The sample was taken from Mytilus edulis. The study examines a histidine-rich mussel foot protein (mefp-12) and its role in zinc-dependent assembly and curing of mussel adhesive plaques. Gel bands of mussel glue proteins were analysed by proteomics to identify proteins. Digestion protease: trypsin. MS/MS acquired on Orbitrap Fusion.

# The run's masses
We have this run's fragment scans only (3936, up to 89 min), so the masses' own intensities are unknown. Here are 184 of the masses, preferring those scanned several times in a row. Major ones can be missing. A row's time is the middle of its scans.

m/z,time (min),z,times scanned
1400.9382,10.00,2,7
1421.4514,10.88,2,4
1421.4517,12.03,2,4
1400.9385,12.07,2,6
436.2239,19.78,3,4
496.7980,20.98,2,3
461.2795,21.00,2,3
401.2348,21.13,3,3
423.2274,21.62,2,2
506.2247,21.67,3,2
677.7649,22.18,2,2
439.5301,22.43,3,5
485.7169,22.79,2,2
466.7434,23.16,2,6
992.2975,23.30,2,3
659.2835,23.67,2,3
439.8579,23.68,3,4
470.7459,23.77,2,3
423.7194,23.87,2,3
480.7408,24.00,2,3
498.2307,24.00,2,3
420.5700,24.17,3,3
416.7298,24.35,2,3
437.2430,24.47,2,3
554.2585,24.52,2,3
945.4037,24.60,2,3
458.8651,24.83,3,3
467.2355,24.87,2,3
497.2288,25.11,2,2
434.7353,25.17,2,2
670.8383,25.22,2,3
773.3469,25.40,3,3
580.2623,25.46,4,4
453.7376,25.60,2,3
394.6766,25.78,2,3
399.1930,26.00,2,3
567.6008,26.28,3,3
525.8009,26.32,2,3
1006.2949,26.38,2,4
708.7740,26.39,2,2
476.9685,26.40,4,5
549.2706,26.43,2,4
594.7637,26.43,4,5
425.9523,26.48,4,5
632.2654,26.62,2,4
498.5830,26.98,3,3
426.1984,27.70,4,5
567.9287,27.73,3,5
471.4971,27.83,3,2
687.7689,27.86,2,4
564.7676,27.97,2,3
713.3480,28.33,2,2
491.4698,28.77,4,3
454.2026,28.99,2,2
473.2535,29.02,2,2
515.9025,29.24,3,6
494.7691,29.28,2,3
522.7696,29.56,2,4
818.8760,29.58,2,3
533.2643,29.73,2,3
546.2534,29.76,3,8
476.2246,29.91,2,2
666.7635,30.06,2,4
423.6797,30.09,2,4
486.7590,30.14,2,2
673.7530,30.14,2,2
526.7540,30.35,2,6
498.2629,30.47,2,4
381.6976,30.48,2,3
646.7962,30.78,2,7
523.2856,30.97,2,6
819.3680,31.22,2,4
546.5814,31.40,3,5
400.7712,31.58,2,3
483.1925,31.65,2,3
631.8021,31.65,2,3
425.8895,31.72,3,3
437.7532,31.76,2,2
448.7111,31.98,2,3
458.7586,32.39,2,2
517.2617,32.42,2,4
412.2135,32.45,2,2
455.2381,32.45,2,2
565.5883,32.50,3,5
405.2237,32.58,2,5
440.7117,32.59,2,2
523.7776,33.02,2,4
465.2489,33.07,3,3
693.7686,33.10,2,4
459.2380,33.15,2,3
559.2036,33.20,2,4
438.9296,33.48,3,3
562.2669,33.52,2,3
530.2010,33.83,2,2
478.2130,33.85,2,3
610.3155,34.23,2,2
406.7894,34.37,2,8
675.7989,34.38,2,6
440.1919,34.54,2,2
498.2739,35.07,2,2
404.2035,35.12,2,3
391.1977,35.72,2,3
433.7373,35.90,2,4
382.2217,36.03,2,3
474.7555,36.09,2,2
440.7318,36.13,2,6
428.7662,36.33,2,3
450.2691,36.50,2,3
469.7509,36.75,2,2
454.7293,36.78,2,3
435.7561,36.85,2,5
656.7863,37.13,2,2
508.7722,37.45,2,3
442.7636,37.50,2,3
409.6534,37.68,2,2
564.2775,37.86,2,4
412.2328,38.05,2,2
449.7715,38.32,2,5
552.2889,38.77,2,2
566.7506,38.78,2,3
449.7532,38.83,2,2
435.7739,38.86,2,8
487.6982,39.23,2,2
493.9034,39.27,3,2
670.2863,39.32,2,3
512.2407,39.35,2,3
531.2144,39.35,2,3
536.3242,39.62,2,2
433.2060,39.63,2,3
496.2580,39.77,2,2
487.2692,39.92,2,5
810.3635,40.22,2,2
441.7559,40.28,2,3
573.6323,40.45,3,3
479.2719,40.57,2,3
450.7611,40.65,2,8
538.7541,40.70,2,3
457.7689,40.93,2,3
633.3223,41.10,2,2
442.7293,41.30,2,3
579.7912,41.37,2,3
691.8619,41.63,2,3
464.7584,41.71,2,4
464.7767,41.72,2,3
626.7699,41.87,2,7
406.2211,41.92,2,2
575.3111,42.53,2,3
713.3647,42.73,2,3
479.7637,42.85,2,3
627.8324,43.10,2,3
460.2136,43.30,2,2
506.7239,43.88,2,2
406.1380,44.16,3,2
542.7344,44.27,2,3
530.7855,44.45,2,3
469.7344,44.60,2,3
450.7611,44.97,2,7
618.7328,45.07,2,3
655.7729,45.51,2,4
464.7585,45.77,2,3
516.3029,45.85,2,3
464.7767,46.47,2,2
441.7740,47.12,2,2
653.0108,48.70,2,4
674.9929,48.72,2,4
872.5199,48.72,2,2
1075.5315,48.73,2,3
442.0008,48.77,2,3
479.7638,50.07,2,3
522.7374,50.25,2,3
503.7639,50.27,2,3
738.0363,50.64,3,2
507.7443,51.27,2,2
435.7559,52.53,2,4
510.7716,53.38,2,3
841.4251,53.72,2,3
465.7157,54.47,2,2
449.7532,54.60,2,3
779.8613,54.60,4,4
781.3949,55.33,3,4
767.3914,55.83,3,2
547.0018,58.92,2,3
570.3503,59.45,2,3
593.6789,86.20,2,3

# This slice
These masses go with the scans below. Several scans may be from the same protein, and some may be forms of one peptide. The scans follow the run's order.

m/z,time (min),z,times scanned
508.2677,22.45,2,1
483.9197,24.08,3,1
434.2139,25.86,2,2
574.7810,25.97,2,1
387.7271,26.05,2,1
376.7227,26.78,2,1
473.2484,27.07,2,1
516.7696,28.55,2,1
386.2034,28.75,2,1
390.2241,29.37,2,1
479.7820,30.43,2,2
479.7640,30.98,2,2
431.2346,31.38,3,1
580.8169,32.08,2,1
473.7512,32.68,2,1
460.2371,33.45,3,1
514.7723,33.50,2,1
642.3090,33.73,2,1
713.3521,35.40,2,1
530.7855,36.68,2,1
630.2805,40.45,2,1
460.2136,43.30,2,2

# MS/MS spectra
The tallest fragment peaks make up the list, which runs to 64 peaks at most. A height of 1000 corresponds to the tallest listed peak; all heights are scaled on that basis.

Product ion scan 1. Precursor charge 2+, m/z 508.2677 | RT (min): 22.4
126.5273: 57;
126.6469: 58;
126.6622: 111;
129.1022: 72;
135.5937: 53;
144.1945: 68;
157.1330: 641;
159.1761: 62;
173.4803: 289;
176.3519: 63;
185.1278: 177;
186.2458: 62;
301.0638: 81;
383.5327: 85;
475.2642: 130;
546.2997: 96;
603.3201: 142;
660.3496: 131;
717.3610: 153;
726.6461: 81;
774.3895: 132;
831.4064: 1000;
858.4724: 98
Peptide call: ALGGGGGASAAAR (near certain)
Protein: Nongradient byssal (O76271)
Annotated peaks:
ion	m/z
a2	157.1330
b2	185.1278
y5	475.2642
y6	546.2997
y7	603.3201
y8	660.3496
y9	717.3610
y10	774.3895
y11	831.4064

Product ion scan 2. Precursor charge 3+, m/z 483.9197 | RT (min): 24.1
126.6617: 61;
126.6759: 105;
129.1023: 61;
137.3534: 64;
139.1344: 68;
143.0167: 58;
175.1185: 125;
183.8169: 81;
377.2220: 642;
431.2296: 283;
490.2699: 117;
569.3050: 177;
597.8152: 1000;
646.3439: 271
Peptide call: ASPGASPEPRPVER (very likely)
Protein: LLGL (MEDL_1869, A0A8S3PRL2)
Annotated peaks:
ion	m/z
y1	175.1185
y6++	377.2220
y12+++	431.2296
y8++	490.2699
y10++	569.3050
y11++	597.8152
y12++	646.3439

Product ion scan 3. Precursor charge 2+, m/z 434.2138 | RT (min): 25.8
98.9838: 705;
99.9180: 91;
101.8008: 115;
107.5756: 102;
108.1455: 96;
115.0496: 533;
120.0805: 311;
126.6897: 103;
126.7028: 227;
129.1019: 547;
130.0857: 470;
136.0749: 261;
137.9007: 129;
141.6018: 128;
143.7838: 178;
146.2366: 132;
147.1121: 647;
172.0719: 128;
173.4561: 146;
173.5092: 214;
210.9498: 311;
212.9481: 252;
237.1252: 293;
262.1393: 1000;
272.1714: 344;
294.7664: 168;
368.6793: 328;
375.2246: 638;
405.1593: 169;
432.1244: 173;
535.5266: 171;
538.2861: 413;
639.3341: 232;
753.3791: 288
Peptide call: GGNTYLDK (near certain)
Protein: COL6A (MEDL_55952, A0A8S3URJ1)
Annotated peaks:
ion	m/z
b2	115.0496
y1-H2O	129.1019
y1-NH3	130.0857
Y immonium	136.0749
y1	147.1121
internal GN	172.0719
y2	262.1393
y6-NH3++	368.6793
y3	375.2246
y4	538.2861
y5	639.3341
y6	753.3791

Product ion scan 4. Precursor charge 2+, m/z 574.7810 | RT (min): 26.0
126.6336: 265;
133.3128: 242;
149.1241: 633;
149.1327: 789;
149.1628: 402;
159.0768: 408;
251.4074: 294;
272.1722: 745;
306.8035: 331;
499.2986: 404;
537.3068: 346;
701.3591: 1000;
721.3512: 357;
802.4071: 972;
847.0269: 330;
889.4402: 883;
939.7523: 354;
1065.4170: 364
Peptide call: TGTSTSDNIPR (near certain)
Protein: PXDN (MEDL_63649, A0A8S3VEE8)
Annotated peaks:
ion	m/z
b2	159.0768
y2	272.1722
y4	499.2986
y6	701.3591
y7	802.4071
y8	889.4402

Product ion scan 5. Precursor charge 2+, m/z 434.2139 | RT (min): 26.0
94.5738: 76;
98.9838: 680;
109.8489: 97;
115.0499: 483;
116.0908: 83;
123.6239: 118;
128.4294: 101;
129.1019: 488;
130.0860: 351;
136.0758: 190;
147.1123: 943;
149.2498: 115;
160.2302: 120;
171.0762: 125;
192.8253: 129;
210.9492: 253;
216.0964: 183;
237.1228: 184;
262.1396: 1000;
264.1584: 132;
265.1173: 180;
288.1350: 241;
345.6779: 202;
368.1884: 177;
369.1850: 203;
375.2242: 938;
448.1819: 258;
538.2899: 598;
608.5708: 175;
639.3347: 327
The same precursor as scan 3 and at about the same time. Recurring here: scan 3's b2, y1, y2, y3, y4 and y5.
Peptide call: GGNTYLDK (near certain)
Protein: COL6A (MEDL_55952, A0A8S3URJ1)
Annotated peaks:
ion	m/z
b2	115.0499
y1-H2O	129.1019
y1-NH3	130.0860
Y immonium	136.0758
y1	147.1123
internal NT	216.0964
internal TY-CO	237.1228
y2	262.1396
internal TY	265.1173
y6-H2O++	368.1884
y3	375.2242
y4	538.2899
y5	639.3347

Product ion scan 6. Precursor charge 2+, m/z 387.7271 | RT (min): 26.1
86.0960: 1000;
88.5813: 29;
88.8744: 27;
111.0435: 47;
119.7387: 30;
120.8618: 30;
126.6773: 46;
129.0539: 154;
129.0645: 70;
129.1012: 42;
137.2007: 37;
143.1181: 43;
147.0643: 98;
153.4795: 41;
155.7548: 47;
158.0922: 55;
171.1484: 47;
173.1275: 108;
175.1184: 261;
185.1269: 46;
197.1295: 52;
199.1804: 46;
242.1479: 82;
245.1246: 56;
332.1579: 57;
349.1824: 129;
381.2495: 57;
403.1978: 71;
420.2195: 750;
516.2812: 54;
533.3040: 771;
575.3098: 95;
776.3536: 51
Peptide call: AGIIASSR (very likely)
Protein: EEF2 (MEDL_37156, A0A8S3SSX2)
Annotated peaks:
ion	m/z
L/I immonium	86.0960
b2	129.0645
y1-NH3	158.0922
y1	175.1184
internal IA	185.1269
b3	242.1479
y2-NH3	245.1246
y3-NH3	332.1579
y3	349.1824
y4-NH3	403.1978
y4	420.2195
y5-NH3	516.2812
y5	533.3040

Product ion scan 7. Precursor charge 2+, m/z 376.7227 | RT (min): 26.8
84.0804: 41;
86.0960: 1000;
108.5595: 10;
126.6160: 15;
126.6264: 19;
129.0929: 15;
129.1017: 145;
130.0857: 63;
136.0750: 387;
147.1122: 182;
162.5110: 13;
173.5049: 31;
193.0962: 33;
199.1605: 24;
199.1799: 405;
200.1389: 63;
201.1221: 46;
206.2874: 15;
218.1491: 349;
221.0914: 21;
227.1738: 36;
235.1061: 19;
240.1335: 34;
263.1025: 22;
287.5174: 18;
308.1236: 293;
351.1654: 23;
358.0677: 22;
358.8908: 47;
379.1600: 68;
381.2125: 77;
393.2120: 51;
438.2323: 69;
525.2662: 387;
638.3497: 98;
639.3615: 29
Peptide call: IISGYAK as its M+1 isotope (near certain)
Protein: Transglutaminase-like domain-containing protein (MEDL_2369, A0A8S3PUC9)
Annotated peaks:
ion	m/z
K-NH3 immonium	84.0804
L/I immonium	86.0960
y1-H2O	129.1017
y1-NH3	130.0857
Y immonium	136.0750
y1	147.1122
internal GY-CO	193.0962
a2	199.1799
y2-H2O	200.1389
y2-NH3	201.1221
y2	218.1491
internal GY	221.0914
b2	227.1738
internal YA	235.1061
internal SGY	308.1236
internal SGYA	379.1600
y3	381.2125
y4	438.2323
y5	525.2662
y6	638.3497

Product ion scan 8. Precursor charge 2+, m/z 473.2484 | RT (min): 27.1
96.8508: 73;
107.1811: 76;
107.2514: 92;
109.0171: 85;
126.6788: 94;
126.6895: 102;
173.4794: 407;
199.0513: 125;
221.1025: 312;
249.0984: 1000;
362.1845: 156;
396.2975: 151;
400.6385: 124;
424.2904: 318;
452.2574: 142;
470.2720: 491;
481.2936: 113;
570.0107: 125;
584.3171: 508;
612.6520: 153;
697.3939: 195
Peptide call: (pyro)-QHINPTPR (likely)
Protein: Tyrosine-protein kinase receptor (MEDL_21678, A0A8S3RKK3), if the peptide is right
Annotated peaks:
ion	m/z
a2	221.1025
b2	249.0984
b3	362.1845
y4-H2O	452.2574
y4	470.2720
y5	584.3171
y6	697.3939

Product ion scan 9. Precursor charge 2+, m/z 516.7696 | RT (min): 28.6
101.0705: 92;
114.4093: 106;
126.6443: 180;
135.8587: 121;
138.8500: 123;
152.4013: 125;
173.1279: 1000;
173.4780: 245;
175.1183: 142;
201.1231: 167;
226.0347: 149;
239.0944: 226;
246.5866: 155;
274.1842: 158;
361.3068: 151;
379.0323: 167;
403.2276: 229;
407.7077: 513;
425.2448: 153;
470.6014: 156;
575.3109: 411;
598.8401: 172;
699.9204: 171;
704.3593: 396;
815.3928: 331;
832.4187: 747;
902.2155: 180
Peptide call: SIQEATEVR (near certain)
Protein: Cleavage stimulation factor 50 kDa subunit (MEDL_65986, A0A8S3VLH9)
Annotated peaks:
ion	m/z
Q immonium	101.0705
a2	173.1279
y1	175.1183
b2	201.1231
y2	274.1842
y3	403.2276
y7-H2O++	407.7077
y5	575.3109
y6	704.3593
y7-NH3	815.3928
y7	832.4187

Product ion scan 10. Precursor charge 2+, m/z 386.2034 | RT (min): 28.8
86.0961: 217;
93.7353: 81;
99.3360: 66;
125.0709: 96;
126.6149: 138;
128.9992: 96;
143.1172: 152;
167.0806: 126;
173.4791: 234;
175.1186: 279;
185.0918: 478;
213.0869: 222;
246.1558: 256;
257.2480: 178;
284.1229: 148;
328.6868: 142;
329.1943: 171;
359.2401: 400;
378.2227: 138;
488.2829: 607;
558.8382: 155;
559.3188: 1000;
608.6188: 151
Peptide call: DPAELAR (near certain)
Protein: COL6A (MEDL_55952, A0A8S3URJ1)
Annotated peaks:
ion	m/z
L/I immonium	86.0961
y1	175.1186
a2	185.0918
b2	213.0869
y2	246.1558
b3	284.1229
y6++	328.6868
y3	359.2401
y4	488.2829
y5	559.3188

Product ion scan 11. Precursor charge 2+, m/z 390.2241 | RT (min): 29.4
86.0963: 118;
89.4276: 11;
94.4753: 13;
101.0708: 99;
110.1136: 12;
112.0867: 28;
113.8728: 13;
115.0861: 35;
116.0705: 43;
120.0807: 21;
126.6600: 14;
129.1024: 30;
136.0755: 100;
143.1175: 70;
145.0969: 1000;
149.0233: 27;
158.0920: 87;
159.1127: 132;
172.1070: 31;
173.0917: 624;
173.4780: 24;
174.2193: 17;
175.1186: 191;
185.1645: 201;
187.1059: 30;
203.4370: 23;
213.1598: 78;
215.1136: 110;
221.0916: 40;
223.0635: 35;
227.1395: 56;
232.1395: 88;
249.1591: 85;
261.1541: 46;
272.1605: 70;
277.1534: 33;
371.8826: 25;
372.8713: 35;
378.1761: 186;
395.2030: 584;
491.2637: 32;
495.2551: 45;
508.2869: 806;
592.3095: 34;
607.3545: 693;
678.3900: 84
Peptide call: TAVIYGR (near certain)
Protein: Transglutaminase-like domain-containing protein (MEDL_2369, A0A8S3PUC9)
Annotated peaks:
ion	m/z
L/I immonium	86.0963
R-NH3 immonium	112.0867
Y immonium	136.0755
a2	145.0969
y1-NH3	158.0920
b2	173.0917
y1	175.1186
internal VI-CO	185.1645
internal VI	213.1598
y2-NH3	215.1136
internal YG	221.0916
y2	232.1395
internal IY-CO	249.1591
b3	272.1605
internal IY	277.1534
y3-NH3	378.1761
y3	395.2030
y4-NH3	491.2637
y4	508.2869
y5	607.3545
y6	678.3900

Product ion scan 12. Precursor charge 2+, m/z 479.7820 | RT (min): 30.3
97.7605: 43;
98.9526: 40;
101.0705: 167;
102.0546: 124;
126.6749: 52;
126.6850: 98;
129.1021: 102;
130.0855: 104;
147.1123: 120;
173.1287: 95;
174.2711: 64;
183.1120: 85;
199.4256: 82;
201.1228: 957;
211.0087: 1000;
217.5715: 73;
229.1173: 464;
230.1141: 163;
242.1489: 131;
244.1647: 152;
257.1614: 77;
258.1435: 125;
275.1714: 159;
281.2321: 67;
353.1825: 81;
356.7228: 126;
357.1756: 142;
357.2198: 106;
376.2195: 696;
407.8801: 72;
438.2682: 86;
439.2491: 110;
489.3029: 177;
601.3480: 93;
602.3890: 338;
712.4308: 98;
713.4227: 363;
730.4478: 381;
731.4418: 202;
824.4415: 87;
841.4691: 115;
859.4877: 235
Peptide call: VEQLITQK (near certain)
Protein: MYH6_7 (MEDL_36719, A0A8S3SQ19)
Annotated peaks:
ion	m/z
Q immonium	101.0705
E immonium	102.0546
y1-H2O	129.1021
y1-NH3	130.0855
y1	147.1123
a2	201.1228
b2	229.1173
internal TQ	230.1141
internal QL	242.1489
y2-H2O	257.1614
y2-NH3	258.1435
y2	275.1714
y6-H2O++	356.7228
b3	357.1756
y6-NH3++	357.2198
y3	376.2195
y4	489.3029
y5	602.3890
y6-H2O	712.4308
y6-NH3	713.4227
y6	730.4478
y7-H2O	841.4691
y7	859.4877

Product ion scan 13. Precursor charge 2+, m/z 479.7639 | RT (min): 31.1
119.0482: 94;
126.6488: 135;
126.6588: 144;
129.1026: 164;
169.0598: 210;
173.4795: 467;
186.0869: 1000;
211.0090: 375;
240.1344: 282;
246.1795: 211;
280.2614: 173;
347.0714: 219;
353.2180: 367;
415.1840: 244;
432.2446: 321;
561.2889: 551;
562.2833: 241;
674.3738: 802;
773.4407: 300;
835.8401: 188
Peptide call: ANVIEGEVK (near certain)
Protein: PCYOX1 (MEDL_36851, A0A8S3SZ88)
Annotated peaks:
ion	m/z
y1-H2O	129.1026
b2-NH3	169.0598
b2	186.0869
y2	246.1795
internal EGEV	415.1840
y4	432.2446
y5	561.2889
y6	674.3738
y7	773.4407

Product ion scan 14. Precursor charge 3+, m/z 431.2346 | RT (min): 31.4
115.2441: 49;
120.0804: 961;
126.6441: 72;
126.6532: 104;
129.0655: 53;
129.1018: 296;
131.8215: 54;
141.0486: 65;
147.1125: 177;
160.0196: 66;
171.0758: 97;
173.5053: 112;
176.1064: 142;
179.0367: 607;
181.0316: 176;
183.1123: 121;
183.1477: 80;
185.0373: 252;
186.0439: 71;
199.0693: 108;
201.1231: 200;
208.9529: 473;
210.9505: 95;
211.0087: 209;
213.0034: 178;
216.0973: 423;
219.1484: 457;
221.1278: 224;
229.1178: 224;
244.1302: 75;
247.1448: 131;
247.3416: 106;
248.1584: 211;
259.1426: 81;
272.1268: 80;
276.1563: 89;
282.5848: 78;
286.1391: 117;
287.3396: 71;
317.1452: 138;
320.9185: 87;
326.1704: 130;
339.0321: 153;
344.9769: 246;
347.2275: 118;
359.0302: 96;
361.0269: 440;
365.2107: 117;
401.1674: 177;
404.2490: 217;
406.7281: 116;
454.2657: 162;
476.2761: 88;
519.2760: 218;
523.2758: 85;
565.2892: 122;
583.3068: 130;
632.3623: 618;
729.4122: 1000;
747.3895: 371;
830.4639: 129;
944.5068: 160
Peptide call: VFTNTPLDKEK (near certain)
Protein: PCYOX1 (MEDL_36851, A0A8S3SZ88)
Annotated peaks:
ion	m/z
F immonium	120.0804
y1-H2O	129.1018
y1	147.1125
a2	219.1484
b2	247.1448
y2	276.1563
internal TNT	317.1452
internal PLD	326.1704
y6++	365.2107
y3	404.2490
y7-H2O++	406.7281
internal PLDK	454.2657
y4	519.2760
y9++	523.2758
internal PLDKE	583.3068
y5	632.3623
y6	729.4122
y7	830.4639
y8	944.5068

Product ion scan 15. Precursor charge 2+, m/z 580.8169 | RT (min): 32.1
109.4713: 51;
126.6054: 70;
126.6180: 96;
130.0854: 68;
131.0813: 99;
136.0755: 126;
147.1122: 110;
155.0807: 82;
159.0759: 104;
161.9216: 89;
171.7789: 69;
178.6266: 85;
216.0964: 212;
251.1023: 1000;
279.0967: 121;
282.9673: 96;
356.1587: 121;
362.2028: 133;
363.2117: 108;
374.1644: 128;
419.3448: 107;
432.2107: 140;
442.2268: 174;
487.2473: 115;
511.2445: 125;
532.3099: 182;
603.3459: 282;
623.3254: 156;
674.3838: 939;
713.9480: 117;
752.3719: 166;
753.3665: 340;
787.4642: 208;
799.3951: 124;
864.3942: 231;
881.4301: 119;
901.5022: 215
Peptide call: SATNIAASNALK (near certain)
Protein: TLN (MEDL_3174, A0A8S3Q0V7)
Annotated peaks:
ion	m/z
y1-NH3	130.0854
a2	131.0813
y1	147.1122
b2	159.0759
b4-H2O	356.1587
b4	374.1644
b5	487.2473
y5	532.3099
y6	603.3459
y7	674.3838
y8	787.4642
y9	901.5022

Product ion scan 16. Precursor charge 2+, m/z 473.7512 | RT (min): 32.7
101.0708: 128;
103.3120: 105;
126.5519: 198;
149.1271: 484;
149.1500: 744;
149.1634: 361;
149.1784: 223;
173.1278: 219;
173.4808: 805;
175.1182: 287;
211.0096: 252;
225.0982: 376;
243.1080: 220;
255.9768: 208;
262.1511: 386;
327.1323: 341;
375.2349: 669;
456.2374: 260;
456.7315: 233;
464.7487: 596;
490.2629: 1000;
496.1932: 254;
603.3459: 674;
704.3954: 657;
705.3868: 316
Peptide call: QNTLDLSR (near certain)
Protein: TLN (MEDL_3174, A0A8S3Q0V7)
Annotated peaks:
ion	m/z
a1	101.0708
y1	175.1182
b2-H2O	225.0982
b2	243.1080
y2	262.1511
b3-NH3	327.1323
y3	375.2349
p-H2O++	464.7487
y4	490.2629
y5	603.3459
y6	704.3954

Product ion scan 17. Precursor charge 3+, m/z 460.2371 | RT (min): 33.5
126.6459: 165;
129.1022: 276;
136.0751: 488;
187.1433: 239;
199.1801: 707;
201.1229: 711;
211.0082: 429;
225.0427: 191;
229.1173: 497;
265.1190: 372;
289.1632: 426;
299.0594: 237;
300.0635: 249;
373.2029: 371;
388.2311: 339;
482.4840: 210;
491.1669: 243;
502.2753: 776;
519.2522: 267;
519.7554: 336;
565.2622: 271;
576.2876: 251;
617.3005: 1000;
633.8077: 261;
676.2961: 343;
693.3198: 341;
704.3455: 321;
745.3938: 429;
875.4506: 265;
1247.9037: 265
Peptide call: IDIYEKN(deam)NVGGR (near certain)
Protein: PCYOX1 (MEDL_36851, A0A8S3SZ88)
Annotated peaks:
ion	m/z
Y immonium	136.0751
a2	201.1229
b2	229.1173
y3	289.1632
y7++	373.2029
y4	388.2311
y5	502.2753
y9++	519.2522
y9++ M+1	519.7554
y6	617.3005
y7	745.3938

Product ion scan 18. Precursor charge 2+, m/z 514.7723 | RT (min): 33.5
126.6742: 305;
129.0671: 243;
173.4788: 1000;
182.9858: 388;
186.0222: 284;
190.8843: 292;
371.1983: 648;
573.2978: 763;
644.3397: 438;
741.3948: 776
Peptide call: unassigned

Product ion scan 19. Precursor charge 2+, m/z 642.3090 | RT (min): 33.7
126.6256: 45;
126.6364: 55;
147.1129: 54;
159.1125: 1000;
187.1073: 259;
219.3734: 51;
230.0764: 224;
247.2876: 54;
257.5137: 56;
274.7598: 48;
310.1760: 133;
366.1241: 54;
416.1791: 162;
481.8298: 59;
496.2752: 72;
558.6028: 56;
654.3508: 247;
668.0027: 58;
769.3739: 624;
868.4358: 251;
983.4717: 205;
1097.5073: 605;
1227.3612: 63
Peptide call: SVNDVDGTSVYK (near certain)
Protein: PCYOX1 (MEDL_36851, A0A8S3SZ88)
Annotated peaks:
ion	m/z
y1	147.1129
a2	159.1125
b2	187.1073
internal ND	230.0764
y2	310.1760
b4	416.1791
y4	496.2752
y6	654.3508
y7	769.3739
y8	868.4358
y9	983.4717
y10	1097.5073

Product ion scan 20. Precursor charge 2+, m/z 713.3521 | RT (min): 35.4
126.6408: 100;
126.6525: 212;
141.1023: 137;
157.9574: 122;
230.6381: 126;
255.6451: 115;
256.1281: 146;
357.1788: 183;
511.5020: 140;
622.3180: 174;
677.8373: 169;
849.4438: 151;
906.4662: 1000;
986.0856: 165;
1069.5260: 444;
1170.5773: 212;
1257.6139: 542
Peptide call: APSTYGGGLSVSSSR (near certain)
Protein: Keratin, type I cytoskeletal 14 (KRT14, P02533, Homo sapiens) (or a close relative), a common contaminant
Annotated peaks:
ion	m/z
a2	141.1023
b3	256.1281
b4	357.1788
y6	622.3180
y14++	677.8373
y9	849.4438
y10	906.4662
y11	1069.5260
y12	1170.5773
y13	1257.6139

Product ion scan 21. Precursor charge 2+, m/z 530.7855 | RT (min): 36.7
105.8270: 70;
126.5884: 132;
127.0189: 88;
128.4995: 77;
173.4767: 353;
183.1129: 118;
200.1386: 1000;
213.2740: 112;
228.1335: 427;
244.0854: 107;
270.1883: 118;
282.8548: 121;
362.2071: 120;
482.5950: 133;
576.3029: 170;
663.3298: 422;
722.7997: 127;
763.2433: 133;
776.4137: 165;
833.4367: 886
Peptide call: NLGLSVDNTK (near certain)
Protein: Dolichyl-diphosphooligosaccharide--protein glycosyltransferase subunit 2 (MEDL_56107, A0A8S3UP20)
Annotated peaks:
ion	m/z
a2	200.1386
b2	228.1335
y3	362.2071
y5	576.3029
y6	663.3298
y7	776.4137
y8	833.4367

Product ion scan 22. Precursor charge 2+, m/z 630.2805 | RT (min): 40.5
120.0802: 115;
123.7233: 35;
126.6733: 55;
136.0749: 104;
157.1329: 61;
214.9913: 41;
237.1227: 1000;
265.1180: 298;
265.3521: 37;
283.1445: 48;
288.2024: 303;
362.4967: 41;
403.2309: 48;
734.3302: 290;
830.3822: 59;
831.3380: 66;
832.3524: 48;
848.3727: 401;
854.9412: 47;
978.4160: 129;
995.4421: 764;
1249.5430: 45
Peptide call: TYFNSEDDLR (near certain)
Protein: PCYOX1 (MEDL_36851, A0A8S3SZ88)
Annotated peaks:
ion	m/z
F immonium	120.0802
Y immonium	136.0749
a2	237.1227
b2	265.1180
y2	288.2024
y3	403.2309
y6	734.3302
y7	848.3727
y8-NH3	978.4160
y8	995.4421

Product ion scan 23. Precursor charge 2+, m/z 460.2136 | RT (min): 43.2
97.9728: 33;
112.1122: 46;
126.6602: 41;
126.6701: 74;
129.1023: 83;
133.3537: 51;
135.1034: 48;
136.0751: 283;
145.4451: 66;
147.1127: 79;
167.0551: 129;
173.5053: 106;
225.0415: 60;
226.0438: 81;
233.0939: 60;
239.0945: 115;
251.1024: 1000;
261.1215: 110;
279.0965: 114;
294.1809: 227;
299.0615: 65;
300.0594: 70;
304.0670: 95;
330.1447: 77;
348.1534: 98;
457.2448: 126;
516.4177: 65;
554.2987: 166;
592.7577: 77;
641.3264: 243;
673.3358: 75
Peptide call: DYSPYFK (very likely)
Protein: Keratin, type I cytoskeletal 14 (KRT14, P02533, Homo sapiens) (or a close relative), a common contaminant
Annotated peaks:
ion	m/z
y1-H2O	129.1023
Y immonium	136.0751
y1	147.1127
a2	251.1024
internal PY	261.1215
b2	279.0965
y2	294.1809
internal YSP-H2O	330.1447
internal YSP	348.1534
y3	457.2448
y4	554.2987
y5	641.3264

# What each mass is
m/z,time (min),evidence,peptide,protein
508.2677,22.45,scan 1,ALGGGGGASAAAR,Nongradient byssal (O76271)
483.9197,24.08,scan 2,ASPGASPEPRPVER,LLGL (A0A8S3PRL2)
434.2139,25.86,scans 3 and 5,GGNTYLDK,COL6A (A0A8S3URJ1)
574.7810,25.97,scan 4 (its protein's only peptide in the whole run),TGTSTSDNIPR,PXDN (A0A8S3VEE8) (rests on one peptide)
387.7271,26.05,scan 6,AGIIASSR,EEF2 (A0A8S3SSX2)
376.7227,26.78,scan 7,IISGYAK as its M+1 isotope,Transglutaminase-like domain-containing protein (A0A8S3PUC9)
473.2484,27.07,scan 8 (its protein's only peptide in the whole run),(pyro)-QHINPTPR (uncertain),"Tyrosine-protein kinase receptor (A0A8S3RKK3), if the peptide is right (rests on one peptide)"
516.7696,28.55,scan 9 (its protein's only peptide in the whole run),SIQEATEVR,Cleavage stimulation factor 50 kDa subunit (A0A8S3VLH9) (rests on one peptide)
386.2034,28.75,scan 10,DPAELAR,COL6A (A0A8S3URJ1)
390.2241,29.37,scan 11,TAVIYGR,Transglutaminase-like domain-containing protein (A0A8S3PUC9)
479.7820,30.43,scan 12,VEQLITQK,MYH6_7 (A0A8S3SQ19)
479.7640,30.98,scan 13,ANVIEGEVK,PCYOX1 (A0A8S3SZ88)
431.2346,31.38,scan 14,VFTNTPLDKEK,PCYOX1 (A0A8S3SZ88)
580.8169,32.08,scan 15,SATNIAASNALK,TLN (A0A8S3Q0V7)
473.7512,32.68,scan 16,QNTLDLSR,TLN (A0A8S3Q0V7)
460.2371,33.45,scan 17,IDIYEKN(deam)NVGGR,PCYOX1 (A0A8S3SZ88)
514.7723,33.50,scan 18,not assigned,-
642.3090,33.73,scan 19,SVNDVDGTSVYK,PCYOX1 (A0A8S3SZ88)
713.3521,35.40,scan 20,APSTYGGGLSVSSSR,"KRT14 of Homo sapiens (or a close relative), a contaminant"
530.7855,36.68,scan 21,NLGLSVDNTK,Dolichyl-diphosphooligosaccharide--protein glycosyltransferase subunit 2 (A0A8S3UP20)
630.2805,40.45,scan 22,TYFNSEDDLR,PCYOX1 (A0A8S3SZ88)
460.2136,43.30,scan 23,DYSPYFK,"KRT14 of Homo sapiens (or a close relative), a contaminant"

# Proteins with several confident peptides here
- Scans 3, 5 and 10: 2 peptides of COL6A (MEDL_55952, A0A8S3URJ1). These scans cover residues 316-323 and 385-391 of its 423 residues.
- Scans 7 and 11: 2 peptides of Transglutaminase-like domain-containing protein (MEDL_2369, A0A8S3PUC9). These scans cover residues 739-745 and 856-862 of its 868 residues.
- Scans 13, 14, 17, 19 and 22: 5 peptides of PCYOX1 (MEDL_36851, A0A8S3SZ88). These scans cover residues 54-65, 258-266, 376-398 and 401-410 of its 489 residues.
- Scans 15 and 16: 2 peptides of TLN (MEDL_3174, A0A8S3Q0V7). These scans cover residues 493-500 and 794-805 of its 1574 residues.
- Scans 20 and 23: 2 peptides of Keratin, type I cytoskeletal 14 (KRT14, P02533, Homo sapiens), a common contaminant. These scans cover residues 42-56 and 161-167 of its 472 residues.